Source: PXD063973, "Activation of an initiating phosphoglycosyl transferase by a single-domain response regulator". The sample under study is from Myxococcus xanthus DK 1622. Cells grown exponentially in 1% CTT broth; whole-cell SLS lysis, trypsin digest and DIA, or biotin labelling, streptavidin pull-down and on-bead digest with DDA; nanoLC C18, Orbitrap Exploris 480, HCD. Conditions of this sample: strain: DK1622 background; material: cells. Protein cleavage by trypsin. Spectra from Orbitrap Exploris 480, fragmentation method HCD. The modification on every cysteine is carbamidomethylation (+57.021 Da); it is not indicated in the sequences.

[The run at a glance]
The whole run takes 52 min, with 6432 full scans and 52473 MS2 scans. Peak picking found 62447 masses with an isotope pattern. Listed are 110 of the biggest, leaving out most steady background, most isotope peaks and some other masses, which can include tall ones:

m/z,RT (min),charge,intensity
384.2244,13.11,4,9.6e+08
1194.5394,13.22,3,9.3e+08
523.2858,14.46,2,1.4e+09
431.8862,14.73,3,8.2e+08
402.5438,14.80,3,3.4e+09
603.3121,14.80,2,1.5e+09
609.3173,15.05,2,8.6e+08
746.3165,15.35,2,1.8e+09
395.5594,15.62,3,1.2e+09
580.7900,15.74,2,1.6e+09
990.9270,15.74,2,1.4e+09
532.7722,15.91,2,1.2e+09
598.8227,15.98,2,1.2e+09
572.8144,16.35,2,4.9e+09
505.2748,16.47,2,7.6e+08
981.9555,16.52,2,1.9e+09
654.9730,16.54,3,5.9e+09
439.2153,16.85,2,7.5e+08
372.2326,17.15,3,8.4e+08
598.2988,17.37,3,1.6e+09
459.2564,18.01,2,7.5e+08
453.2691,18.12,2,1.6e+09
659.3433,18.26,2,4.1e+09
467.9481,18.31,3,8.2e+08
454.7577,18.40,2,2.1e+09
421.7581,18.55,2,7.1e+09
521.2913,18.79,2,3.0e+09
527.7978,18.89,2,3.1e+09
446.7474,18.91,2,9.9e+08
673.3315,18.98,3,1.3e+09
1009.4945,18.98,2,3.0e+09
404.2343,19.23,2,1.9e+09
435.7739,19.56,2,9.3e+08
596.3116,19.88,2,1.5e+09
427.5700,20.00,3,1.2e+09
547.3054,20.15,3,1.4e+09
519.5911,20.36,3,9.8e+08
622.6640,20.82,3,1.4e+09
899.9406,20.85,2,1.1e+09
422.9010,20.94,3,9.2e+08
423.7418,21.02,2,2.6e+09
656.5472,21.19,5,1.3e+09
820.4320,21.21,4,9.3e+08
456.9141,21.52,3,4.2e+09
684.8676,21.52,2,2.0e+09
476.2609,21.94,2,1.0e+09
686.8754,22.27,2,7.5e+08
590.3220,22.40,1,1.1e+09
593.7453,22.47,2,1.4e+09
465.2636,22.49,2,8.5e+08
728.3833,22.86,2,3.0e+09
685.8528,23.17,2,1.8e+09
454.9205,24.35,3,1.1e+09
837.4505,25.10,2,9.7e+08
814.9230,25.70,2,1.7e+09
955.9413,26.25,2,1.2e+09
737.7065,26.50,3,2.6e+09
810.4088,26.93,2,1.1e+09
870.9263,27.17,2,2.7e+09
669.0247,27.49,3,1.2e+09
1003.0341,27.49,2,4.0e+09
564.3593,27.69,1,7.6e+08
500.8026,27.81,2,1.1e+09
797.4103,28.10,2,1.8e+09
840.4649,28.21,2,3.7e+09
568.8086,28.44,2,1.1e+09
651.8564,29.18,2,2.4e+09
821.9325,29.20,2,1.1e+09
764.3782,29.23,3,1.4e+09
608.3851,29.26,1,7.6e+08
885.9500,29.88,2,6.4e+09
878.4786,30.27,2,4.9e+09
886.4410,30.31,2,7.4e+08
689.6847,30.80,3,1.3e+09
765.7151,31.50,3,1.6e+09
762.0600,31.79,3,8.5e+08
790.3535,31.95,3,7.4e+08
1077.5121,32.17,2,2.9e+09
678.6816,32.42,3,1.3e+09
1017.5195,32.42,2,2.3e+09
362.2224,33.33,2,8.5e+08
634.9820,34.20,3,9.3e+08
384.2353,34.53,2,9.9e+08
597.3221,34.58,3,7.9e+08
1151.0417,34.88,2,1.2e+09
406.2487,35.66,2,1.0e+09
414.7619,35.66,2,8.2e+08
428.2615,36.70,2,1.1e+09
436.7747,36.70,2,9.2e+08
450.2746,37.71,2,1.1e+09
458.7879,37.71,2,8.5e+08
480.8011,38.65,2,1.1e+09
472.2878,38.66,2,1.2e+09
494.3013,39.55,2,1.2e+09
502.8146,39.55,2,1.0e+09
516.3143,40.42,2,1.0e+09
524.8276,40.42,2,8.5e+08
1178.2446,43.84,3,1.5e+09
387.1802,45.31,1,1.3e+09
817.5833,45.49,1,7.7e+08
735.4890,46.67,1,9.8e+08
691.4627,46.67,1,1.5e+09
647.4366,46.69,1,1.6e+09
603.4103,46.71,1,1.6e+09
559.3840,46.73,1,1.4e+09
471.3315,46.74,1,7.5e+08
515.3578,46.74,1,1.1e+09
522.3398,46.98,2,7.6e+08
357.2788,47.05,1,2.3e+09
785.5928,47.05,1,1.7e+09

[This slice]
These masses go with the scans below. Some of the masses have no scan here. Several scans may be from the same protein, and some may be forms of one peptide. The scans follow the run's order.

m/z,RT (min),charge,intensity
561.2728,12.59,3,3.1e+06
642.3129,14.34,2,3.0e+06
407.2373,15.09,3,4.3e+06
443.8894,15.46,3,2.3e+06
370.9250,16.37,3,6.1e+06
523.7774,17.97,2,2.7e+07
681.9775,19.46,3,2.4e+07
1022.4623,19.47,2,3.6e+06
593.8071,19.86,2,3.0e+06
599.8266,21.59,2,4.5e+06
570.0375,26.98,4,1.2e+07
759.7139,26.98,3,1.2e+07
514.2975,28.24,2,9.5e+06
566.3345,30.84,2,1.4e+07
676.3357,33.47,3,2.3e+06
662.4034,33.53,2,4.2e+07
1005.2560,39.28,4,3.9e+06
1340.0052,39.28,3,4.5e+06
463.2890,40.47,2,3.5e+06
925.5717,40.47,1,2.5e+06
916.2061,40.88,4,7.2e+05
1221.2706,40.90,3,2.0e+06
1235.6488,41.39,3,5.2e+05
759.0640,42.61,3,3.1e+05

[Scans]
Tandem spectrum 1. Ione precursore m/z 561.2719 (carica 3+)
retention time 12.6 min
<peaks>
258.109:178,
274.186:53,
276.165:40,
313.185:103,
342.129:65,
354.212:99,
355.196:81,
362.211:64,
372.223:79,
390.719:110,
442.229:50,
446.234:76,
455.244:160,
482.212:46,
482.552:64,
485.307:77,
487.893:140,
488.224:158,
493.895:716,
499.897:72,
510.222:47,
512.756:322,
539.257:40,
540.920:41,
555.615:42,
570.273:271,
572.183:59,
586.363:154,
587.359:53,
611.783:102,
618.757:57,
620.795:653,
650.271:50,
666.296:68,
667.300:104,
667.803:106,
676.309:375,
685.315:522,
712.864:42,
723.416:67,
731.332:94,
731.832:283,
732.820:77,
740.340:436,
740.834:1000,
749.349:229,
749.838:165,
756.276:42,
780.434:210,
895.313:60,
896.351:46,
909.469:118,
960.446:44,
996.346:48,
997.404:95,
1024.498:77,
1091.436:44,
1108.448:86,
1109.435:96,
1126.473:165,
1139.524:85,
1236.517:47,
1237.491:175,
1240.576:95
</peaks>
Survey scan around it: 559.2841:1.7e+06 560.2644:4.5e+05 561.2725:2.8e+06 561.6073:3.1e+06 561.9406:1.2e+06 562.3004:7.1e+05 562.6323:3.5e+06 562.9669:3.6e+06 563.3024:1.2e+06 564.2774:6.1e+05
Explained peaks: [(372.223, "y3"), (485.307, "y4"), (586.363, "y5"), (723.416, "y6"), (362.211, "y6 2+"), (780.434, "y7"), (390.719, "y7 2+"), (909.469, "y8"), (455.244, "y8 2+"), (1024.498, "y9"), (512.756, "y9 2+"), (1139.524, "y10"), (570.273, "y10 2+"), (1240.576, "y11"), (620.795, "y11 2+"), (685.315, "y12 2+"), (749.349, "y13 2+"), (499.897, "y13 3+"), (313.185, "b3"), (442.229, "b4"), (354.212, "y3-H2O"), (355.196, "y3-NH3"), (446.234, "y8-H2O 2+"), (611.783, "y11-H2O 2+"), (676.309, "y12-H2O 2+"), (740.340, "y13-H2O 2+"), (740.834, "y13-NH3 2+"), (258.109, "internal-QE")]
What it could be:
#1 ALQETDDEGHTLQPK (prob. 99%)
Protein: G domain-containing protein (MXAN_6616, Q1CXY9)

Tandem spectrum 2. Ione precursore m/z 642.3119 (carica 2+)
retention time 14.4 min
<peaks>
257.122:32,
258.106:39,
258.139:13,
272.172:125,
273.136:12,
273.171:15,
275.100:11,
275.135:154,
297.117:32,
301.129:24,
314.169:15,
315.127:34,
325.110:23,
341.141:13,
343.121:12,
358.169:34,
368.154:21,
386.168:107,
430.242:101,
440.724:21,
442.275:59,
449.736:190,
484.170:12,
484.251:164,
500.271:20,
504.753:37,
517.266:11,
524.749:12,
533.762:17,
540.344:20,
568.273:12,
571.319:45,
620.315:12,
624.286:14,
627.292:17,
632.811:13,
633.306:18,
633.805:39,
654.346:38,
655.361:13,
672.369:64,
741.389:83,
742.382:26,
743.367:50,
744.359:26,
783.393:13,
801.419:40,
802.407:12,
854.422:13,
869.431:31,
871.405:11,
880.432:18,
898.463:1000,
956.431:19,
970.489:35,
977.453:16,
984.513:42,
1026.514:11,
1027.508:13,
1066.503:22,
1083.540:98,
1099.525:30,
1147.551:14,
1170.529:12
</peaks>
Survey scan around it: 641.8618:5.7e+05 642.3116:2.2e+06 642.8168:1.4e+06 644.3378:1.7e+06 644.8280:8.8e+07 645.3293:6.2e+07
Explained peaks: [(272.172, "y2"), (442.275, "y4"), (571.319, "y5"), (672.369, "y6"), (801.419, "y7"), (898.463, "y8"), (449.736, "y8 2+"), (1026.514, "y9"), (1083.540, "y10"), (258.106, "b3"), (386.168, "b4"), (654.346, "y6-H2O"), (783.393, "y7-H2O"), (440.724, "y8-H2O 2+"), (504.753, "y9-H2O 2+"), (1066.503, "y10-NH3"), (533.762, "y10-NH3 2+"), (368.154, "b4-H2O"), (358.169, "a4"), (633.306, "parent-H2O 2+"), (633.805, "parent-NH3 2+"), (1027.508, "y9 M+1")]
What it could be:
#1 AEGQPETEGIPR (prob. 99%)
Protein: Ribosomal RNA small subunit methyltransferase G (rsmG, Q1CVH7)

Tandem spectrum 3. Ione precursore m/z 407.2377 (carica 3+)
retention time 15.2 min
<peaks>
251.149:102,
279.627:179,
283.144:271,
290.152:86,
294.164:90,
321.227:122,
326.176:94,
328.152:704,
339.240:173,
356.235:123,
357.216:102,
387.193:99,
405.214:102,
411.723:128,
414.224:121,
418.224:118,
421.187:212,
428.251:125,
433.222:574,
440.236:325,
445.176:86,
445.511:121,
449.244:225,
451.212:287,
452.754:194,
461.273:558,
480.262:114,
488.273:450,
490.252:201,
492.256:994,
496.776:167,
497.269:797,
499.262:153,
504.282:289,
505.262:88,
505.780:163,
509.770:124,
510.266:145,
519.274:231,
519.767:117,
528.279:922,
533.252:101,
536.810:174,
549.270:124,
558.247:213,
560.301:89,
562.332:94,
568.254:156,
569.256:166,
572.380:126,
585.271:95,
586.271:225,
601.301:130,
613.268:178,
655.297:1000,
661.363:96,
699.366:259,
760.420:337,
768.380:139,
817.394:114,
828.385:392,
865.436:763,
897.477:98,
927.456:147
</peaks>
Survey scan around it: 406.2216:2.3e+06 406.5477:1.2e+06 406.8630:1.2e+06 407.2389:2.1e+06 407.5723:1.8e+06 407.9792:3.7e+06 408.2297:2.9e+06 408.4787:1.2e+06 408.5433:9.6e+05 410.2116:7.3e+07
Explained peaks: [(421.187, "y3"), (558.247, "y4"), (279.627, "y4 2+"), (655.297, "y5"), (328.152, "y5 2+"), (768.380, "y6"), (865.436, "y7"), (433.222, "y7 2+"), (497.269, "y8 2+"), (339.240, "internal-IKP")]
What it could be:
#1 IIKPLPHMDR (prob. 99%)
Protein: TonB protein (MXAN_1449, Q1DCB7)

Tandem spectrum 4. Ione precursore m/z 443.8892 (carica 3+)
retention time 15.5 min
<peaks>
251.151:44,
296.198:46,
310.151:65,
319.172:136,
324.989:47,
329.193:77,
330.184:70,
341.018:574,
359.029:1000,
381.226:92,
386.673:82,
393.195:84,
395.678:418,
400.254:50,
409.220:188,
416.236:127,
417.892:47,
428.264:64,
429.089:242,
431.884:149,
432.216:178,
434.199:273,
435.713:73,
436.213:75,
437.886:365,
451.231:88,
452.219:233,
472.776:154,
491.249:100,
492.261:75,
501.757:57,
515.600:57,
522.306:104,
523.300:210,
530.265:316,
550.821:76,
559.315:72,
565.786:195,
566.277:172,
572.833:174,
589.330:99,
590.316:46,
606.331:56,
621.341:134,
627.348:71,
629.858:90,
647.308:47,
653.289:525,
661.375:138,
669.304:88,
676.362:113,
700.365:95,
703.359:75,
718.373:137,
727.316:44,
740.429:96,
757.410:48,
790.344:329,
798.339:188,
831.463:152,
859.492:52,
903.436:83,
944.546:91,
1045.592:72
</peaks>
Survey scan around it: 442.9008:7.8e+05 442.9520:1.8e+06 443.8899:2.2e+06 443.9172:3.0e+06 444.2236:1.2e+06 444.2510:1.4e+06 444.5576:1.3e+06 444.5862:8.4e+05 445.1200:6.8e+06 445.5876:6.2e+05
Explained peaks: [(451.231, "y3"), (653.289, "y5"), (790.344, "y6"), (395.678, "y6 2+"), (903.436, "y7"), (452.219, "y7 2+"), (501.757, "y8 2+"), (530.265, "y9 2+"), (565.786, "y10 2+"), (434.199, "y3-NH3"), (386.673, "y6-H2O 2+"), (310.151, "b4-H2O"), (409.220, "b5-H2O"), (522.306, "b6-H2O"), (330.184, "b7-H2O 2+"), (437.886, "parent-H2O 3+")]
What it could be:
#1 QAAGVIHSDFER (prob. 99%)
Protein: Ribosome-binding ATPase YchF (ychF, Q1DF97)

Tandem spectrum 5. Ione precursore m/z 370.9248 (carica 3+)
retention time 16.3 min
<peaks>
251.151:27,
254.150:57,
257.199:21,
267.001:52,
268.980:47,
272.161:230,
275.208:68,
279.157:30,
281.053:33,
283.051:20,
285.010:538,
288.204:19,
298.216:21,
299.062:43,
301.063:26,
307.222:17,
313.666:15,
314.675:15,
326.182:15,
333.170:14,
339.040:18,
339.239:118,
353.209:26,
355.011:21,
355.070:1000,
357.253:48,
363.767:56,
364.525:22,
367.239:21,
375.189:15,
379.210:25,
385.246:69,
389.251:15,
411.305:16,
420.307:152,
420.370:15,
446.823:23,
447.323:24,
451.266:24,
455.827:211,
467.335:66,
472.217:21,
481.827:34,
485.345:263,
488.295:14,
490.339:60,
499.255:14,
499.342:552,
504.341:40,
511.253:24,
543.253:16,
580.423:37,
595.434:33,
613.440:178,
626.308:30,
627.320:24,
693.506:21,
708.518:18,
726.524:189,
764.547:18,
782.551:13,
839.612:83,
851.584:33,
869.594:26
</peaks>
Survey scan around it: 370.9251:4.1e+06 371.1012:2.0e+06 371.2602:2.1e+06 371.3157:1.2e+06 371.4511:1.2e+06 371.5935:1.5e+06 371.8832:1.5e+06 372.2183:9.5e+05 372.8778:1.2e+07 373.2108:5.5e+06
Explained peaks: [(275.208, "y2"), (485.345, "y4"), (613.440, "y5"), (307.222, "y5 2+"), (726.524, "y6"), (363.767, "y6 2+"), (839.612, "y7"), (420.307, "y7 2+"), (455.827, "y8 2+"), (499.342, "y9 2+"), (272.161, "b3"), (385.246, "b4"), (257.199, "y2-H2O"), (467.335, "y4-H2O"), (490.339, "y9-H2O 2+"), (254.150, "b3-H2O"), (367.239, "b4-H2O"), (357.253, "a4"), (339.239, "internal-IKP")]
What it could be:
#1 LSALIKPLKK (prob. 99%)
Protein: Ribosome-binding ATPase YchF (ychF, Q1DF97)

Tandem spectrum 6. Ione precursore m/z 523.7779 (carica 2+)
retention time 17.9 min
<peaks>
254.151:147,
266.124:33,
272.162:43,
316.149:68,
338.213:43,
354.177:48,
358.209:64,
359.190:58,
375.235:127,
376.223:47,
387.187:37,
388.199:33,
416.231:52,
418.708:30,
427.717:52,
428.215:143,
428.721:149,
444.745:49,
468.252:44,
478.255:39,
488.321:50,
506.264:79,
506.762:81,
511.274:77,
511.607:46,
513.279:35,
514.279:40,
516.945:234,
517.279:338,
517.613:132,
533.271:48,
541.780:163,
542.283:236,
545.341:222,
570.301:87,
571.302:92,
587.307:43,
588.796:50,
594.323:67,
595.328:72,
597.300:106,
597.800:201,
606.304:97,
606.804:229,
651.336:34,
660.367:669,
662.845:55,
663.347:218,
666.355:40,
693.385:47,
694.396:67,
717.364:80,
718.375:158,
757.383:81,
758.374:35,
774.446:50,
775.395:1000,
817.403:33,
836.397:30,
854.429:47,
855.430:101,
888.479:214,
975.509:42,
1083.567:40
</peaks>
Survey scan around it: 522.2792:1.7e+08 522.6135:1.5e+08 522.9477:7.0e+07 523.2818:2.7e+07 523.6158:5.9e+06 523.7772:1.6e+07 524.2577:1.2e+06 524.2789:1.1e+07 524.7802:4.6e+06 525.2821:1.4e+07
Explained peaks: [(375.235, "y3"), (488.321, "y4"), (545.341, "y5"), (660.367, "y6"), (775.395, "y7"), (388.199, "y7 2+"), (888.479, "y8"), (444.745, "y8 2+"), (975.509, "y9"), (272.162, "b3"), (387.187, "b4"), (358.209, "y3-NH3"), (757.383, "y7-H2O"), (758.374, "y7-NH3"), (254.151, "b3-H2O"), (854.429, "b9-H2O"), (359.190, "a4"), (316.149, "internal-SLD")]
What it could be:
#1 ASLDN[Deamidated]GITVR (prob. 99%)
Protein: Ribosome-binding ATPase YchF (ychF, Q1DF97)

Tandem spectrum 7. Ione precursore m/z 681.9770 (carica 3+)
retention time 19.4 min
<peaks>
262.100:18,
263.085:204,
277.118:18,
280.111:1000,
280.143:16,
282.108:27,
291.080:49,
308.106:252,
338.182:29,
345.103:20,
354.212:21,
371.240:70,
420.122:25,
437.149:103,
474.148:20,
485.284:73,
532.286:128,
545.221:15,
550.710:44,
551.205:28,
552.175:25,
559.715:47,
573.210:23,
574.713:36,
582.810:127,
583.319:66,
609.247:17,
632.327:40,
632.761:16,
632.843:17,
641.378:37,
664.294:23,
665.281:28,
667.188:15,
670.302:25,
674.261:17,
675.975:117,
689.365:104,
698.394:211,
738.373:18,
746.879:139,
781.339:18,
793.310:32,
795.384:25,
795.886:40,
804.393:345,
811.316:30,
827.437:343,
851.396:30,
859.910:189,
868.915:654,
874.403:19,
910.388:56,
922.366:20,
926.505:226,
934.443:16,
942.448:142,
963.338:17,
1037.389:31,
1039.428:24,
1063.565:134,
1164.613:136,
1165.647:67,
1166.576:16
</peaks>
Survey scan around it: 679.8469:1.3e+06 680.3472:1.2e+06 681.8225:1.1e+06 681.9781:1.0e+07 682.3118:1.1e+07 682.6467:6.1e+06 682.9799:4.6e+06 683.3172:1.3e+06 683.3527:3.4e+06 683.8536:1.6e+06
Explained peaks: [(371.240, "y3"), (485.284, "y4"), (641.378, "y6"), (698.394, "y7"), (827.437, "y8"), (926.505, "y9"), (1063.565, "y10"), (532.286, "y10 2+"), (1164.613, "y11"), (582.810, "y11 2+"), (689.365, "y13 2+"), (746.879, "y14 2+"), (804.393, "y15 2+"), (868.915, "y16 2+"), (942.448, "y17 2+"), (308.106, "b2"), (437.149, "b3"), (552.175, "b4"), (559.715, "b9 2+"), (609.247, "b10 2+"), (354.212, "y3-NH3"), (738.373, "y14-NH3 2+"), (795.384, "y15-H2O 2+"), (795.886, "y15-NH3 2+"), (859.910, "y16-H2O 2+"), (550.710, "b9-H2O 2+"), (551.205, "b9-NH3 2+"), (280.111, "a2"), (675.975, "parent-H2O 3+"), (277.118, "internal-FE"), (338.182, "internal-VTH"), (345.103, "internal-DDN"), (474.148, "internal-EDDN")]
What it could be:
#1 CFEDDNVTHVEGGVNPVR (prob. 99%)
Protein: Ribosome-binding ATPase YchF (ychF, Q1DF97)

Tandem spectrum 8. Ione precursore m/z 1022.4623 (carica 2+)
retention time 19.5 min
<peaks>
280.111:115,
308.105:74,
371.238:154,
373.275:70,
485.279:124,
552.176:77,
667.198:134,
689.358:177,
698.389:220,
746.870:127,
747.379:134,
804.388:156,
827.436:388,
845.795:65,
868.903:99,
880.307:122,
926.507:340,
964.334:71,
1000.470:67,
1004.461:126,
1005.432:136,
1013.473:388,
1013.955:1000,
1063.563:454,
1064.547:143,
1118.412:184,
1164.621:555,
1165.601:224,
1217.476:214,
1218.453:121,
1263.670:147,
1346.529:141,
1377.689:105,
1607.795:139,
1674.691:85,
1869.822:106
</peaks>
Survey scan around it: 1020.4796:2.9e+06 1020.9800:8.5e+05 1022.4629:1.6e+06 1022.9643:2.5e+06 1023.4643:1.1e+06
The same neutral mass as scan 7, in a different charge state and at about the same time. Shared peaks include scan 7's y8, y9, y10, y11, y13 2+, y14 2+, y15 2+ and y16 2+.
Explained peaks: [(371.238, "y3"), (485.279, "y4"), (698.389, "y7"), (827.436, "y8"), (926.507, "y9"), (1063.563, "y10"), (1164.621, "y11"), (1263.670, "y12"), (1377.689, "y13"), (689.358, "y13 2+"), (746.870, "y14 2+"), (1607.795, "y15"), (804.388, "y15 2+"), (868.903, "y16 2+"), (308.105, "b2"), (552.176, "b4"), (667.198, "b5"), (880.307, "b7"), (1118.412, "b9"), (1217.476, "b10"), (1346.529, "b11"), (1869.822, "b17"), (964.334, "b8-NH3"), (280.111, "a2"), (1013.473, "parent-H2O 2+"), (1013.955, "parent-NH3 2+")]
What it could be:
#1 CFEDDNVTHVEGGVNPVR (prob. 99%)
Protein: Ribosome-binding ATPase YchF (ychF, Q1DF97)

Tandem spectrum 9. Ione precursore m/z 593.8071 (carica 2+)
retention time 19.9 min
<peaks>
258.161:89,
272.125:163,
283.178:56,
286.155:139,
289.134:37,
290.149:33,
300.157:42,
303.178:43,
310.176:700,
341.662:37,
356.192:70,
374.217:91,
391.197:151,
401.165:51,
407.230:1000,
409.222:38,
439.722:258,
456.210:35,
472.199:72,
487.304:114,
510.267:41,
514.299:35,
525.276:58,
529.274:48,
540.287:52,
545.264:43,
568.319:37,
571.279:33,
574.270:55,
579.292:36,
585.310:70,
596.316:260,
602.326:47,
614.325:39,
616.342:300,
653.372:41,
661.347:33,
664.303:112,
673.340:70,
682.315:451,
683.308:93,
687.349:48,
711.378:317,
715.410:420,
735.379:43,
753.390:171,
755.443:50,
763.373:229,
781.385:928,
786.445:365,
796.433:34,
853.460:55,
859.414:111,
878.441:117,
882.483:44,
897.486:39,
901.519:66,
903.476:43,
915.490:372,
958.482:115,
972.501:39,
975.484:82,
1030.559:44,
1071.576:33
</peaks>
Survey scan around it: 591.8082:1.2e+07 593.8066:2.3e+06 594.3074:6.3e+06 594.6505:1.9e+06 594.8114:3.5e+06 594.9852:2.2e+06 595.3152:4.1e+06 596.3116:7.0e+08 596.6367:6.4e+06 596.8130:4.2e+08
Explained peaks: [(303.178, "y2"), (374.217, "y3"), (487.304, "y4"), (616.342, "y5"), (715.410, "y6"), (786.445, "y7"), (915.490, "y8"), (1071.576, "y10"), (272.125, "b3"), (401.165, "b4"), (472.199, "b5"), (571.279, "b6"), (286.155, "y2-NH3"), (300.157, "y5-NH3 2+"), (897.486, "y8-H2O"), (682.315, "b7-H2O")]
What it could be:
#1 DGVEAVELAQR (prob. 99%)
Protein: Protein-glutamate methylesterase/protein-glutamine glutaminase 4 (cheB4, Q1CX06)

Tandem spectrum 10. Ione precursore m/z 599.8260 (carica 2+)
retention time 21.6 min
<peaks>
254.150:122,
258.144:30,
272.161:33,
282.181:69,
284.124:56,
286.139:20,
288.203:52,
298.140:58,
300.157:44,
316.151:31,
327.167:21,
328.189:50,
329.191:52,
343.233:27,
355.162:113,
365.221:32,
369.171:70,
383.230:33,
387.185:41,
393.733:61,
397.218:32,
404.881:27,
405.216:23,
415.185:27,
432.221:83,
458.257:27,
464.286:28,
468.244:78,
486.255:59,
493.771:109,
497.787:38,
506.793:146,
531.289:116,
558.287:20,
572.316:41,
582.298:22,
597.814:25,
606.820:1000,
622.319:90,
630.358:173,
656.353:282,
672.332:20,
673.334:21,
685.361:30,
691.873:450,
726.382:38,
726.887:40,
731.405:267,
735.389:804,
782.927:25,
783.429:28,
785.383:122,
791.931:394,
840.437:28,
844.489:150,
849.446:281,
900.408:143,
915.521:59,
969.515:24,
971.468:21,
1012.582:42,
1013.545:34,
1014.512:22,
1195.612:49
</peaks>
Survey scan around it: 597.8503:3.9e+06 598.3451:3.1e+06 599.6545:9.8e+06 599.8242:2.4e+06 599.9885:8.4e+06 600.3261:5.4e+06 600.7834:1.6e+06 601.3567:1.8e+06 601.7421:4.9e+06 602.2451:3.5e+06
Explained peaks: [(432.221, "y4"), (531.289, "y5"), (630.358, "y6"), (731.405, "y7"), (844.489, "y8"), (915.521, "y9"), (1012.582, "y10"), (506.793, "y10 2+"), (284.124, "b3"), (355.162, "b4"), (468.244, "b5"), (497.787, "y10-H2O 2+"), (327.167, "a4"), (282.181, "internal-PAL"), (286.139, "internal-VGE"), (383.230, "internal-PALT")]
What it could be:
#1 ADPALTVVGEAR (prob. 99%)
Protein: Protein-glutamate methylesterase/protein-glutamine glutaminase 4 (cheB4, Q1CX06)
Likely interfering peptide: ADIDYGFAEAK (2+, m/z 600.28): b3 300.157, b4 415.185, y6 622.319, y7 785.383, y8 900.408

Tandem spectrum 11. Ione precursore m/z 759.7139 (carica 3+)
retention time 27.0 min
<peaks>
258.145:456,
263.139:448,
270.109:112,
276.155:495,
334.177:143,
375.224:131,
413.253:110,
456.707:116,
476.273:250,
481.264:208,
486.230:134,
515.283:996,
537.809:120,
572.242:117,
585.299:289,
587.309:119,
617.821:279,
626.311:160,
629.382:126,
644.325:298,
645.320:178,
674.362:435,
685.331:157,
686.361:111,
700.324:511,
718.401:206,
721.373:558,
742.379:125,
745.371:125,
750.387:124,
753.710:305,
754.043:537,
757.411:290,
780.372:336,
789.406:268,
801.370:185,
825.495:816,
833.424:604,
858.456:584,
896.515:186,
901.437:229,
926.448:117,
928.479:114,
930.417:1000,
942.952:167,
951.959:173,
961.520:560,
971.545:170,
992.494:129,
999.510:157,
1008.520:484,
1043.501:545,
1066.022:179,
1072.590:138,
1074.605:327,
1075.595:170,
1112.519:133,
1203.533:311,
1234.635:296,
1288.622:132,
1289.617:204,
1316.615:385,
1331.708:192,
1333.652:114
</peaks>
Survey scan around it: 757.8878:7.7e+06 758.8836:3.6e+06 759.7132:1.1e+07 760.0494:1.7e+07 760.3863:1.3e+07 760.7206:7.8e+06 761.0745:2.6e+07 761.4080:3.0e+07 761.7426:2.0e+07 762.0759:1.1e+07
Explained peaks: [(276.155, "y2"), (375.224, "y3"), (476.273, "y4"), (718.401, "y6"), (833.424, "y7"), (961.520, "y8"), (481.264, "y8 2+"), (1074.605, "y9"), (537.809, "y9 2+"), (1234.635, "y10"), (617.821, "y10 2+"), (674.362, "y11 2+"), (789.406, "y13 2+"), (721.373, "y18 3+"), (486.230, "b4"), (585.299, "b5"), (700.324, "b6"), (801.370, "b7"), (930.417, "b8"), (1043.501, "b9"), (1203.533, "b10"), (1316.615, "b11"), (780.372, "b13 2+"), (901.437, "b15 2+"), (951.959, "b16 2+"), (1066.022, "b18 2+"), (258.145, "y2-H2O"), (587.309, "y5-H2O"), (456.707, "b8-H2O 2+"), (942.952, "b16-H2O 2+"), (992.494, "b17-H2O 2+"), (1288.622, "a11"), (753.710, "parent-H2O 3+"), (754.043, "parent-NH3 3+"), (1289.617, "a11 M+1")]
What it could be:
#1 DRDVVDTELCLKDLETVEK (prob. 99%)
Protein: Ribosome-binding ATPase YchF (ychF, Q1DF97)

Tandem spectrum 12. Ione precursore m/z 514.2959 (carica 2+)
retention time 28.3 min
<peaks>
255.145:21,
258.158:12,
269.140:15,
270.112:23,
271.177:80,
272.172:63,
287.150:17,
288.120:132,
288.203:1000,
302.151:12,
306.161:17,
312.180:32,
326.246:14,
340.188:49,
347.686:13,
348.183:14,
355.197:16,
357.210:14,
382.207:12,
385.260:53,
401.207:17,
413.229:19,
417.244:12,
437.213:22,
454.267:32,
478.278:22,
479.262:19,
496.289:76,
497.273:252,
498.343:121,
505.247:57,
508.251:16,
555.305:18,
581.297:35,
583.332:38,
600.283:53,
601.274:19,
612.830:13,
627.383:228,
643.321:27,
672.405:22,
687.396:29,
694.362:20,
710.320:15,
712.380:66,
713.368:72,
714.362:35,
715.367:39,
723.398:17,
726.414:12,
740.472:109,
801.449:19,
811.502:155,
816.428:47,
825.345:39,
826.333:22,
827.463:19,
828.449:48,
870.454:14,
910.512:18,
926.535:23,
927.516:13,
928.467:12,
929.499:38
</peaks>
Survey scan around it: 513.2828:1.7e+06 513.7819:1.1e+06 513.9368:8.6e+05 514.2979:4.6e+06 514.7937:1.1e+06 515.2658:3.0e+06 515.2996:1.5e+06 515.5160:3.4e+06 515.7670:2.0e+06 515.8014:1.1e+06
Explained peaks: [(272.172, "y2"), (385.260, "y3"), (498.343, "y4"), (627.383, "y5"), (740.472, "y6"), (811.502, "y7"), (926.535, "y8"), (288.120, "b3"), (401.207, "b4"), (643.321, "b6"), (255.145, "y2-NH3"), (270.112, "b3-H2O")]
What it could be:
#1 TDALELLPR (prob. 90%)
Protein: Sigma-54 dependent DNA-binding reponse regulator CrdA (crdA, Q1D217)
Likely interfering peptide: DSLHEQDMWVVEGLTHR (4+, m/z 513.75): y2 312.180, y3 413.229, y5 583.332, y6 712.380, b7 825.345, y8 910.512

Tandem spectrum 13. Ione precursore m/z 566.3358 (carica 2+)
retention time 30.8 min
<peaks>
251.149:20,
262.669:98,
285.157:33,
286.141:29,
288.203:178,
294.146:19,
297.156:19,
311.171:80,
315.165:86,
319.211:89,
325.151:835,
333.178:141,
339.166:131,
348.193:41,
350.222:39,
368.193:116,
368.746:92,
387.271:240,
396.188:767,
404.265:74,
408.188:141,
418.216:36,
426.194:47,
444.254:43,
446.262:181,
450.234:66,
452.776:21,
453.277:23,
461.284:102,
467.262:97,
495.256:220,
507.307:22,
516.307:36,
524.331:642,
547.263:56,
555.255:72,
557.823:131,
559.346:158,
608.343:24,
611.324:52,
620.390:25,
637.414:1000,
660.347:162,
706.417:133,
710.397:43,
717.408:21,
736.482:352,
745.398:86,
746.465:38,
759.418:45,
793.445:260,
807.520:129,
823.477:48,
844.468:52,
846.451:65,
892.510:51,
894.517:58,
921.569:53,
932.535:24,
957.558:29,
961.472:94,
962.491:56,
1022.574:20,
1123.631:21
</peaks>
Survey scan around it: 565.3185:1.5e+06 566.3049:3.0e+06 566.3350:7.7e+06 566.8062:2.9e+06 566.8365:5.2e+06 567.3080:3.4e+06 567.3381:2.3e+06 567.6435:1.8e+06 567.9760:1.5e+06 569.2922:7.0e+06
Explained peaks: [(288.203, "y2"), (387.271, "y3"), (524.331, "y4"), (637.414, "y5"), (319.211, "y5 2+"), (736.482, "y6"), (368.746, "y6 2+"), (807.520, "y7"), (404.265, "y7 2+"), (921.569, "y8"), (461.284, "y8 2+"), (325.151, "b3"), (396.188, "b4"), (495.256, "b5"), (608.343, "b6"), (745.398, "b7"), (844.468, "b8"), (957.558, "b9"), (507.307, "y4-NH3"), (620.390, "y5-NH3"), (452.776, "y8-NH3 2+"), (297.156, "a3"), (368.193, "a4"), (467.262, "a5"), (717.408, "a7"), (557.823, "parent-NH3 2+"), (251.149, "internal-LH"), (285.157, "internal-VNA"), (350.222, "internal-VLH"), (453.277, "y8-NH3 2+ M+1")]
What it could be:
#1 [Gln->pyro-Glu]-QVNAVLHVLR (prob. 99%)
Protein: Ribosome-binding ATPase YchF (ychF, Q1DF97)
Likely interfering peptide: VAYTAATQALVDALHR (3+, m/z 567.31): y5 611.324, y6 710.397, y7 823.477, y8 894.517, y9 1022.574

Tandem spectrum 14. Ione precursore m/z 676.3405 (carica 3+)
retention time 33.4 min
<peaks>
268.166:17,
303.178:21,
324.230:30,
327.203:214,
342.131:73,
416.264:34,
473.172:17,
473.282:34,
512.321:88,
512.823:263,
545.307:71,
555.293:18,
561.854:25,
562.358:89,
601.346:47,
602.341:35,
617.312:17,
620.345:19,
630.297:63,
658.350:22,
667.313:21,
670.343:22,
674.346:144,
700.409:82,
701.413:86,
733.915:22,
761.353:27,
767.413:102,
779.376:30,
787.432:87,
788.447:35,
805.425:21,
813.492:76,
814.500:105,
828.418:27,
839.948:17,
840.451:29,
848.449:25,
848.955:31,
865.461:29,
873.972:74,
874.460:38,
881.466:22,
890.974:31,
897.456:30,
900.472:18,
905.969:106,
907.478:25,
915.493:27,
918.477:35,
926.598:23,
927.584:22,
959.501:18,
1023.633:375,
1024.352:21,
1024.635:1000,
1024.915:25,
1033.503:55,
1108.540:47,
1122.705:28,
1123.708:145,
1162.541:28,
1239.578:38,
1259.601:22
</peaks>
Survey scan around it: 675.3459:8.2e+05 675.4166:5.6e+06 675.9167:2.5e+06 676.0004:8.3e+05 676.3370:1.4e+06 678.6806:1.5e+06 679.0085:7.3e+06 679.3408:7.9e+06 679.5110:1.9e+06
Explained peaks: [(303.178, "y2"), (416.264, "y3"), (545.307, "y4"), (674.346, "y5"), (787.432, "y6"), (918.477, "y7"), (1033.503, "y8"), (1162.541, "y9"), (1259.601, "y10"), (630.297, "y10 2+"), (620.345, "b5"), (767.413, "b6"), (1108.540, "b9"), (1239.578, "b10"), (900.472, "y7-H2O"), (602.341, "b5-H2O")]
What it could be:
#1 KQSLYFPEDMLEEIQR at M+1 (prob. 99%)
Protein: TIGR04563 family protein (MXAN_4362, Q1D488)

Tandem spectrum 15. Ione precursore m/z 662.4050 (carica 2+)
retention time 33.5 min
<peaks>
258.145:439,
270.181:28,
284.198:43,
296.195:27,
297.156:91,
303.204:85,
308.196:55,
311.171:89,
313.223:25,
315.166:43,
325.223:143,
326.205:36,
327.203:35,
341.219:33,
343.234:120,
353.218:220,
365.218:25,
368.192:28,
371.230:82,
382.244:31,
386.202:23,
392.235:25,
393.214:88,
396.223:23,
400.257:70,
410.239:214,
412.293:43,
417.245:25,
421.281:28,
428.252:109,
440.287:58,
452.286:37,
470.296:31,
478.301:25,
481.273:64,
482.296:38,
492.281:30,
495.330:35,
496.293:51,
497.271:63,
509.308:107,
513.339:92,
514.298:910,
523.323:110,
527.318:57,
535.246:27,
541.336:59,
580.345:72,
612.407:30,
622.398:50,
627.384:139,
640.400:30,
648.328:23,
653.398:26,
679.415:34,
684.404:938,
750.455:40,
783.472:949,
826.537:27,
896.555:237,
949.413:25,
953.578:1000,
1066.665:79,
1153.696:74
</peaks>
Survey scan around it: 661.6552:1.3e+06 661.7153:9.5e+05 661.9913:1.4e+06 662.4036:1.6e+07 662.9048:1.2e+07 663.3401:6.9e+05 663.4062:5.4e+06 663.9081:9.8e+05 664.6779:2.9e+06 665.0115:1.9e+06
Explained peaks: [(303.204, "y3"), (417.245, "y4"), (514.298, "y5"), (627.384, "y6"), (684.404, "y7"), (783.472, "y8"), (392.235, "y8 2+"), (896.555, "y9"), (953.578, "y10"), (1066.665, "y11"), (1153.696, "y12"), (258.145, "b3"), (371.230, "b4"), (428.252, "b5"), (541.336, "b6"), (640.400, "b7"), (497.271, "y5-NH3"), (353.218, "b4-H2O"), (410.239, "b5-H2O"), (523.323, "b6-H2O"), (622.398, "b7-H2O"), (679.415, "b8-H2O"), (343.234, "a4"), (400.257, "a5"), (513.339, "a6"), (612.407, "a7"), (653.398, "parent-H2O 2+"), (270.181, "internal-GIV"), (284.198, "internal-IGI"), (311.171, "internal-PNV"), (327.203, "internal-GIVG"), (368.192, "internal-PNVG")]
What it could be:
#1 GLSIGIVGLPNVGK (prob. 99%)
Protein: Ribosome-binding ATPase YchF (ychF, Q1DF97)

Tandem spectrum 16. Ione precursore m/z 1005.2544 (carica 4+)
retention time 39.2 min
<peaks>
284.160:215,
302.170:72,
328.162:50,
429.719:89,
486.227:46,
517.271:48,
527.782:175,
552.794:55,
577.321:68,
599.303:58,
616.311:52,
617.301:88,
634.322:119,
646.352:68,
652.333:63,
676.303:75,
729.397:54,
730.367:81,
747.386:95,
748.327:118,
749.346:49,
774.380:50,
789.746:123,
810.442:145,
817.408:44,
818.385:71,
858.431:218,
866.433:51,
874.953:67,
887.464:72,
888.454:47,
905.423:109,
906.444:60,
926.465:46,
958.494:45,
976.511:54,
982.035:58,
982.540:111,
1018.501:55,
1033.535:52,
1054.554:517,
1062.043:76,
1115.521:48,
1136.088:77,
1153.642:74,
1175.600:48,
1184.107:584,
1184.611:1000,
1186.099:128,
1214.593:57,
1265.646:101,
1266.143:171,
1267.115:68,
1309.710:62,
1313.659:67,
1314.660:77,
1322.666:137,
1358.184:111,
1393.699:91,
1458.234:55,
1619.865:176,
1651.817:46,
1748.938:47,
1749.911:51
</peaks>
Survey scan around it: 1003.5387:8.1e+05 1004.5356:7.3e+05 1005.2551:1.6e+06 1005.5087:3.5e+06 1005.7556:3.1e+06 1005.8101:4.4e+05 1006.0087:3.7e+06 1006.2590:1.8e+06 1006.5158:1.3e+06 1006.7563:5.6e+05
Explained peaks: [(646.352, "y5"), (858.431, "y7"), (429.719, "y7 2+"), (1054.554, "y9"), (527.782, "y9 2+"), (1153.642, "y10"), (577.321, "y10 2+"), (1309.710, "y12"), (1619.865, "y15"), (810.442, "y15 2+"), (1748.938, "y16"), (874.953, "y16 2+"), (982.035, "y18 2+"), (1062.043, "y19 2+"), (1184.107, "y21 2+"), (789.746, "y21 3+"), (1265.646, "y22 2+"), (1322.666, "y23 2+"), (1358.184, "y24 2+"), (1393.699, "y25 2+"), (302.170, "b3"), (634.322, "b6"), (976.511, "b10"), (1033.535, "b11"), (1651.817, "b17"), (1175.600, "y21-NH3 2+"), (1313.659, "y23-H2O 2+"), (284.160, "b3-H2O"), (616.311, "b6-H2O"), (617.301, "b6-NH3"), (729.397, "b7-H2O"), (730.367, "b7-NH3"), (817.408, "b8-NH3"), (887.464, "b9-H2O"), (888.454, "b9-NH3"), (958.494, "b10-H2O"), (328.162, "internal-AGAQ"), (982.540, "y18 2+ M+1"), (1184.611, "y21 2+ M+1"), (1266.143, "y22 2+ M+1")]
What it could be:
#1 STLFNALSAAGAQAANYPFCTIEPNVGVVPVPDDRLDK (prob. 90%)
Protein: Ribosome-binding ATPase YchF (ychF, Q1DF97)

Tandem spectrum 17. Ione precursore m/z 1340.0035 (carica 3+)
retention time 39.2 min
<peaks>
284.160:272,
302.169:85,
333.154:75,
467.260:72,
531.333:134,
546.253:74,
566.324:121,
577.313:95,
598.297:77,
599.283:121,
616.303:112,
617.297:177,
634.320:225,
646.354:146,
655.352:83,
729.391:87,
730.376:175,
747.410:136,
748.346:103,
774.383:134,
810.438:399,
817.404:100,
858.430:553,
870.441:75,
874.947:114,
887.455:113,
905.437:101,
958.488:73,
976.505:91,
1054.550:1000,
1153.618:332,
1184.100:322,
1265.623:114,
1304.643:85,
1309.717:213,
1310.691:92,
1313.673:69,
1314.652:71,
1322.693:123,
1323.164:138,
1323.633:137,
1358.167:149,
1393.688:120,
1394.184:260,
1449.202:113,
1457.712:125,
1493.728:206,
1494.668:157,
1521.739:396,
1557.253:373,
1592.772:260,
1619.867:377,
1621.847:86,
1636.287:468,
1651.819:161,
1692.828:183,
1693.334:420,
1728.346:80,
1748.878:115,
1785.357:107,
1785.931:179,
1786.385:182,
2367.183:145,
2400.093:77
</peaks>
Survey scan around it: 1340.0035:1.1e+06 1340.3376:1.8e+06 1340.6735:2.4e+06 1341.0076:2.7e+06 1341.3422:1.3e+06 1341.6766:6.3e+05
Same neutral mass as scan 16, in a different charge state and at about the same time. Shared peaks include that scan's y12, y15, y15 2+, y16 2+, y21 2+, y22 2+, y24 2+ and y25 2+.
Explained peaks: [(531.333, "y4"), (646.354, "y5"), (858.430, "y7"), (1054.550, "y9"), (1153.618, "y10"), (577.313, "y10 2+"), (1309.717, "y12"), (655.352, "y12 2+"), (1619.867, "y15"), (810.438, "y15 2+"), (874.947, "y16 2+"), (2367.183, "y21"), (1184.100, "y21 2+"), (1265.623, "y22 2+"), (1358.167, "y24 2+"), (1393.688, "y25 2+"), (1457.712, "y26 2+"), (1521.739, "y28 2+"), (1557.253, "y29 2+"), (1592.772, "y30 2+"), (1636.287, "y31 2+"), (1692.828, "y32 2+"), (1728.346, "y33 2+"), (1785.357, "y34 2+"), (302.169, "b3"), (634.320, "b6"), (747.410, "b7"), (976.505, "b10"), (1651.819, "b17"), (1748.878, "b18"), (1313.673, "y23-H2O 2+"), (1449.202, "y26-NH3 2+"), (284.160, "b3-H2O"), (546.253, "b5-NH3"), (616.303, "b6-H2O"), (617.297, "b6-NH3"), (729.391, "b7-H2O"), (730.376, "b7-NH3"), (817.404, "b8-NH3"), (887.455, "b9-H2O"), (958.488, "b10-H2O"), (333.154, "internal-FNA"), (467.260, "internal-PNVGV"), (566.324, "internal-PNVGVV"), (1394.184, "y25 2+ M+1"), (1693.334, "y32 2+ M+1")]
What it could be:
#1 STLFNALSAAGAQAANYPFCTIEPNVGVVPVPDDRLDK (prob. 99%)
Protein: Ribosome-binding ATPase YchF (ychF, Q1DF97)

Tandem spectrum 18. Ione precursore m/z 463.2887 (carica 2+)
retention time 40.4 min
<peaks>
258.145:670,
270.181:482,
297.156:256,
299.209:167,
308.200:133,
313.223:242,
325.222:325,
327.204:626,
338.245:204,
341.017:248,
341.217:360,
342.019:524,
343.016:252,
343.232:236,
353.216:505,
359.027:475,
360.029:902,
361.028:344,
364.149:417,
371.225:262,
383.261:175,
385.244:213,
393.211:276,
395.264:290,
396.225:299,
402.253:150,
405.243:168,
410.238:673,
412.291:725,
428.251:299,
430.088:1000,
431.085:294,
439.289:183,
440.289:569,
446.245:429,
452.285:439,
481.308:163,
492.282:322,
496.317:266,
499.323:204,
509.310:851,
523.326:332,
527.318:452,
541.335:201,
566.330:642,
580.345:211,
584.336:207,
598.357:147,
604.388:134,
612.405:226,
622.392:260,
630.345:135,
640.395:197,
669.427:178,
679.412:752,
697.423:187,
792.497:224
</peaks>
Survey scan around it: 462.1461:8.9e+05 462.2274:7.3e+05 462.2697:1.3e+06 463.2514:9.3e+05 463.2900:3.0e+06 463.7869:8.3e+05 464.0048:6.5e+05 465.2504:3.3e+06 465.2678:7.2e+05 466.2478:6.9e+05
Relative to scan 15, this peptide measures about 398.23 Da lighter. Recurring here: that scan's b3, b4, b5 and b6. Moved by the same mass: scan 15's y8 to 385.244 (y4 here).
Explained peaks: [(385.244, "y4"), (258.145, "b3"), (371.225, "b4"), (428.251, "b5"), (541.335, "b6"), (697.423, "b8"), (353.216, "b4-H2O"), (410.238, "b5-H2O"), (523.326, "b6-H2O"), (622.392, "b7-H2O"), (679.412, "b8-H2O"), (792.497, "b9-H2O"), (343.232, "a4"), (669.427, "a8"), (270.181, "internal-GIV"), (327.204, "internal-GIVG")]
What it could be:
#1 GLSIGIVGLP (prob. 99%)
Protein: Ribosome-binding ATPase YchF (ychF, Q1DF97)

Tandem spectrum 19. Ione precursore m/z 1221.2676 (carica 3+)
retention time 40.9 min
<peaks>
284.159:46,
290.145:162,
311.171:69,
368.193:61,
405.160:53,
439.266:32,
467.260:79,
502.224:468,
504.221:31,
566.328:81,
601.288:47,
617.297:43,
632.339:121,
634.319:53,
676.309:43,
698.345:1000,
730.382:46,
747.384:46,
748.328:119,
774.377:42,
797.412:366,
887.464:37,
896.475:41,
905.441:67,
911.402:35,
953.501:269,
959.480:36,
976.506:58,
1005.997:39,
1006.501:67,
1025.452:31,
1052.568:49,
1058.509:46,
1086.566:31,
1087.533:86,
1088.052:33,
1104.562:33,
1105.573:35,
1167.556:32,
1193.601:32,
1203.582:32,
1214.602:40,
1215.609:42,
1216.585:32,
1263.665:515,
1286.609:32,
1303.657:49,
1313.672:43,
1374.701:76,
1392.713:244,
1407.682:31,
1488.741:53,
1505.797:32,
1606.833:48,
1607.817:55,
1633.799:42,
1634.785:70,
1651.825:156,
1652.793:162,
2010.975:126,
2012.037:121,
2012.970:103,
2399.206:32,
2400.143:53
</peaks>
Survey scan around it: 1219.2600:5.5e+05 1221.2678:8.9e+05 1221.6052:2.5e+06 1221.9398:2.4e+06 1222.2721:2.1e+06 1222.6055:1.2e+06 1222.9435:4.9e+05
Relative to scan 16, this peptide measures about 356.21 Da lighter. The peaks in common include scan 16's b6, b10 and b17. Moved by the same mass: that scan's y5 to 290.145 (y2 here), y7 to 502.224 (y4 here), y9 to 698.345 (y6 here), y12 to 953.501 (y9 here), y15 to 1263.665 (y12 here).
Explained peaks: [(290.145, "y2"), (502.224, "y4"), (601.288, "y5"), (698.345, "y6"), (797.412, "y7"), (896.475, "y8"), (953.501, "y9"), (1052.568, "y10"), (1263.665, "y12"), (632.339, "y12 2+"), (1392.713, "y13"), (1505.797, "y14"), (1606.833, "y15"), (2010.975, "y18"), (1005.997, "y18 2+"), (1087.533, "y19 2+"), (634.319, "b6"), (976.506, "b10"), (1104.562, "b12"), (1303.657, "b14"), (1374.701, "b15"), (1488.741, "b16"), (1651.825, "b17"), (284.159, "b3-H2O"), (617.297, "b6-NH3"), (730.382, "b7-NH3"), (887.464, "b9-H2O"), (959.480, "b10-NH3"), (1086.566, "b12-H2O"), (1214.602, "b13-H2O"), (1633.799, "b17-H2O"), (1634.785, "b17-NH3"), (311.171, "internal-PNV"), (368.193, "internal-PNVG"), (405.160, "internal-PFC"), (467.260, "internal-PNVGV"), (566.328, "internal-PNVGVV"), (748.328, "internal-PFCTIE"), (1006.501, "y18 2+ M+1"), (1105.573, "b12 M+1"), (1215.609, "b13-H2O M+1")]
What it could be:
#1 STLFNALSAAGAQAANYPFCTIEPNVGVVPVPDDR (prob. 99%)
Protein: Ribosome-binding ATPase YchF (ychF, Q1DF97)

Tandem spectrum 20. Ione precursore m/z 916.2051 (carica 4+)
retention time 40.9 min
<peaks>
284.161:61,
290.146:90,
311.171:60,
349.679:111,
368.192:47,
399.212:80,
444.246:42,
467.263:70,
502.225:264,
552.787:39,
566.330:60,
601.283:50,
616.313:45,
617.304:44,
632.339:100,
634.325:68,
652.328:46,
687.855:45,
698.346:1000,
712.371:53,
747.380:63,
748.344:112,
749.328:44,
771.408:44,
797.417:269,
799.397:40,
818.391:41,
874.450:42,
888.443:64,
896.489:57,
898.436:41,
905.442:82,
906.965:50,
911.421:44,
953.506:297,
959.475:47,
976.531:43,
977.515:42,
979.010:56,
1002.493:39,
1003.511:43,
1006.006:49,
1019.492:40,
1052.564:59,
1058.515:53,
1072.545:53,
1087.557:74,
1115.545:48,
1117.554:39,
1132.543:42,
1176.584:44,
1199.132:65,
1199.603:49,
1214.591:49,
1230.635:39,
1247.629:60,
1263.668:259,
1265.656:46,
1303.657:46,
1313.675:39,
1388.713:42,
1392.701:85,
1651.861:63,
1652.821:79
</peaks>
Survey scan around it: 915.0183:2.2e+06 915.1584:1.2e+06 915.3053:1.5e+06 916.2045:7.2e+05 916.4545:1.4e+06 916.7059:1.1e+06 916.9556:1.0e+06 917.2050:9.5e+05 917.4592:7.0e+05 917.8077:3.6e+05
The same neutral mass as scan 19, in a different charge state and at about the same time. The peaks in common include scan 19's y7, y8, y9, y10, y12, y12 2+, y13 and y18 2+.
Explained peaks: [(290.146, "y2"), (502.225, "y4"), (601.283, "y5"), (698.346, "y6"), (349.679, "y6 2+"), (797.417, "y7"), (399.212, "y7 2+"), (896.489, "y8"), (953.506, "y9"), (1052.564, "y10"), (1263.668, "y12"), (632.339, "y12 2+"), (1392.701, "y13"), (1006.006, "y18 2+"), (634.325, "b6"), (1303.657, "b14"), (687.855, "y13-H2O 2+"), (284.161, "b3-H2O"), (616.313, "b6-H2O"), (617.304, "b6-NH3"), (888.443, "b9-NH3"), (959.475, "b10-NH3"), (1087.557, "b12-NH3"), (311.171, "internal-PNV"), (368.192, "internal-PNVG"), (467.263, "internal-PNVGV"), (566.330, "internal-PNVGVV")]
What it could be:
#1 STLFNALSAAGAQAANYPFCTIEPNVGVVPVPDDR (prob. 90%)
Protein: Ribosome-binding ATPase YchF (ychF, Q1DF97)

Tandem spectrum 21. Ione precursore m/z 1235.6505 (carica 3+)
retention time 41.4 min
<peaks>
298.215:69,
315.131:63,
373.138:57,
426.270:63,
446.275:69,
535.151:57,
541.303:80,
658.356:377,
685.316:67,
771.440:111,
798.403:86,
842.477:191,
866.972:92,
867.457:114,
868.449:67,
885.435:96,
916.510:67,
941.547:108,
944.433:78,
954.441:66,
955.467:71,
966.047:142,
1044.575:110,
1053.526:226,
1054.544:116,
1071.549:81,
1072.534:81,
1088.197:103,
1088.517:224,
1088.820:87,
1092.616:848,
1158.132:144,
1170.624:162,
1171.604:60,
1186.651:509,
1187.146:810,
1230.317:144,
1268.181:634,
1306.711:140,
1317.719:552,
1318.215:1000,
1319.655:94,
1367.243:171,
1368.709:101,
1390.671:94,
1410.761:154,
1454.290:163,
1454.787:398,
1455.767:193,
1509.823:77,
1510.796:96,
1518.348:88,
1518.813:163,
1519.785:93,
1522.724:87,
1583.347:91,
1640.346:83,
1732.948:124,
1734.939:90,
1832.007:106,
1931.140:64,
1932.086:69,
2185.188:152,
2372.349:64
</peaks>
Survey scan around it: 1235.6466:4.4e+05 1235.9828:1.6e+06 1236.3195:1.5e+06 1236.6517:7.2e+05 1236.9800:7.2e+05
Explained peaks: [(446.275, "y4"), (658.356, "y6"), (771.440, "y7"), (842.477, "y8"), (941.547, "y9"), (1306.711, "y12"), (1732.948, "y17"), (866.972, "y17 2+"), (1832.007, "y18"), (916.510, "y18 2+"), (966.047, "y19 2+"), (1092.616, "y22 2+"), (1158.132, "y23 2+"), (1186.651, "y24 2+"), (1268.181, "y25 2+"), (1317.719, "y26 2+"), (1367.243, "y27 2+"), (1410.761, "y28 2+"), (1454.290, "y29 2+"), (1640.346, "y32 2+"), (298.215, "b3"), (426.270, "b4"), (541.303, "b5"), (798.403, "b7"), (885.435, "b8"), (1071.549, "b10"), (1170.624, "b11"), (1390.671, "b13"), (1509.823, "y30-NH3 2+"), (954.441, "b9-H2O"), (1053.526, "b10-H2O"), (315.131, "internal-AQD"), (373.138, "internal-QDE"), (1187.146, "y24 2+ M+1"), (1318.215, "y26 2+ M+1"), (1454.787, "y29 2+ M+1")]
What it could be:
#1 ILAQDEQSSVVYGMPGVVVGANLAHEVVALPDLASR (prob. 99%)
Protein: Protein-glutamate methylesterase/protein-glutamine glutaminase 4 (cheB4, Q1CX06)

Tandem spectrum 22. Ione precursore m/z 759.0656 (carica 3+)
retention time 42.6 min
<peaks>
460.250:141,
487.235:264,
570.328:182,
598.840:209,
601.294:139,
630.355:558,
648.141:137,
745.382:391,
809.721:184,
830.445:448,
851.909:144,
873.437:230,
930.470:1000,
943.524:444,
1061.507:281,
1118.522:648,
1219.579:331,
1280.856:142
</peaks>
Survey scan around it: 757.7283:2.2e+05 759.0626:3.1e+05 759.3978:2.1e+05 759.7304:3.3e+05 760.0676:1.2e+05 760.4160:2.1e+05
Explained peaks: [(460.250, "y4"), (630.355, "y6"), (745.382, "y7"), (873.437, "y8"), (930.470, "y9"), (1061.507, "y10"), (1118.522, "y11"), (1219.579, "y12"), (830.445, "b9"), (943.524, "b10"), (601.294, "y12-H2O 2+")]
What it could be:
#1 AYGPASLAVILTGMGQDGLEGVR (prob. 90%)
Protein: Protein-glutamate methylesterase/protein-glutamine glutaminase 4 (cheB4, Q1CX06)

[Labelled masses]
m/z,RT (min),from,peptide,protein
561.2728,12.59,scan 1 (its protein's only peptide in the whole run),ALQETDDEGHTLQPK,G domain-containing protein (Q1CXY9) (rests on one peptide)
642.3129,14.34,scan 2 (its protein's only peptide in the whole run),AEGQPETEGIPR,rsmG (rests on one peptide)
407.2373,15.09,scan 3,IIKPLPHMDR,TonB protein (Q1DCB7)
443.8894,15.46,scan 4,QAAGVIHSDFER,ychF
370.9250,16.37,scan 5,LSALIKPLKK,ychF
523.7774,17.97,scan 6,ASLDN[Deamidated]GITVR,ychF
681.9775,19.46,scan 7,CFEDDNVTHVEGGVNPVR,ychF
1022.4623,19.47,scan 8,CFEDDNVTHVEGGVNPVR,ychF
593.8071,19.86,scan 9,DGVEAVELAQR,cheB4
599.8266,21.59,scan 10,ADPALTVVGEAR,cheB4
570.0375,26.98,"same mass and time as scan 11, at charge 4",DRDVVDTELCLKDLETVEK,ychF
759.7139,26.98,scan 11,DRDVVDTELCLKDLETVEK,ychF
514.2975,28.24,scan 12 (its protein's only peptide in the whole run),TDALELLPR,crdA (rests on one peptide)
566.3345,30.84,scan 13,[Gln->pyro-Glu]-QVNAVLHVLR,ychF
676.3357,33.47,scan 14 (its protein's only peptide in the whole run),KQSLYFPEDMLEEIQR at M+1,TIGR04563 family protein (Q1D488) (rests on one peptide)
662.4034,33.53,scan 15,GLSIGIVGLPNVGK,ychF
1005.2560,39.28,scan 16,STLFNALSAAGAQAANYPFCTIEPNVGVVPVPDDRLDK,ychF
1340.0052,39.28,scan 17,STLFNALSAAGAQAANYPFCTIEPNVGVVPVPDDRLDK,ychF
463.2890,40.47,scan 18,GLSIGIVGLP,ychF
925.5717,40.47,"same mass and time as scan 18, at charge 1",GLSIGIVGLP,ychF
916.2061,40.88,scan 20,STLFNALSAAGAQAANYPFCTIEPNVGVVPVPDDR,ychF
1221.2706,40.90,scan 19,STLFNALSAAGAQAANYPFCTIEPNVGVVPVPDDR,ychF
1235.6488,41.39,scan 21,ILAQDEQSSVVYGMPGVVVGANLAHEVVALPDLASR,cheB4
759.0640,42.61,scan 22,AYGPASLAVILTGMGQDGLEGVR,cheB4

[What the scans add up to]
- Scans 4, 5, 6, 7, 8, 11, 13, 15, 16, 17, 18, 19 and 20: 10 peptides of Ribosome-binding ATPase YchF (ychF, Q1DF97). These scans cover residues 2-63, 96-142, 173-182 and 309-320 of its 369 residues.
- Scans 9, 10, 21 and 22: 4 peptides of Protein-glutamate methylesterase/protein-glutamine glutaminase 4 (cheB4, Q1CX06). These scans cover residues 27-49, 276-298 and 307-342 of its 353 residues.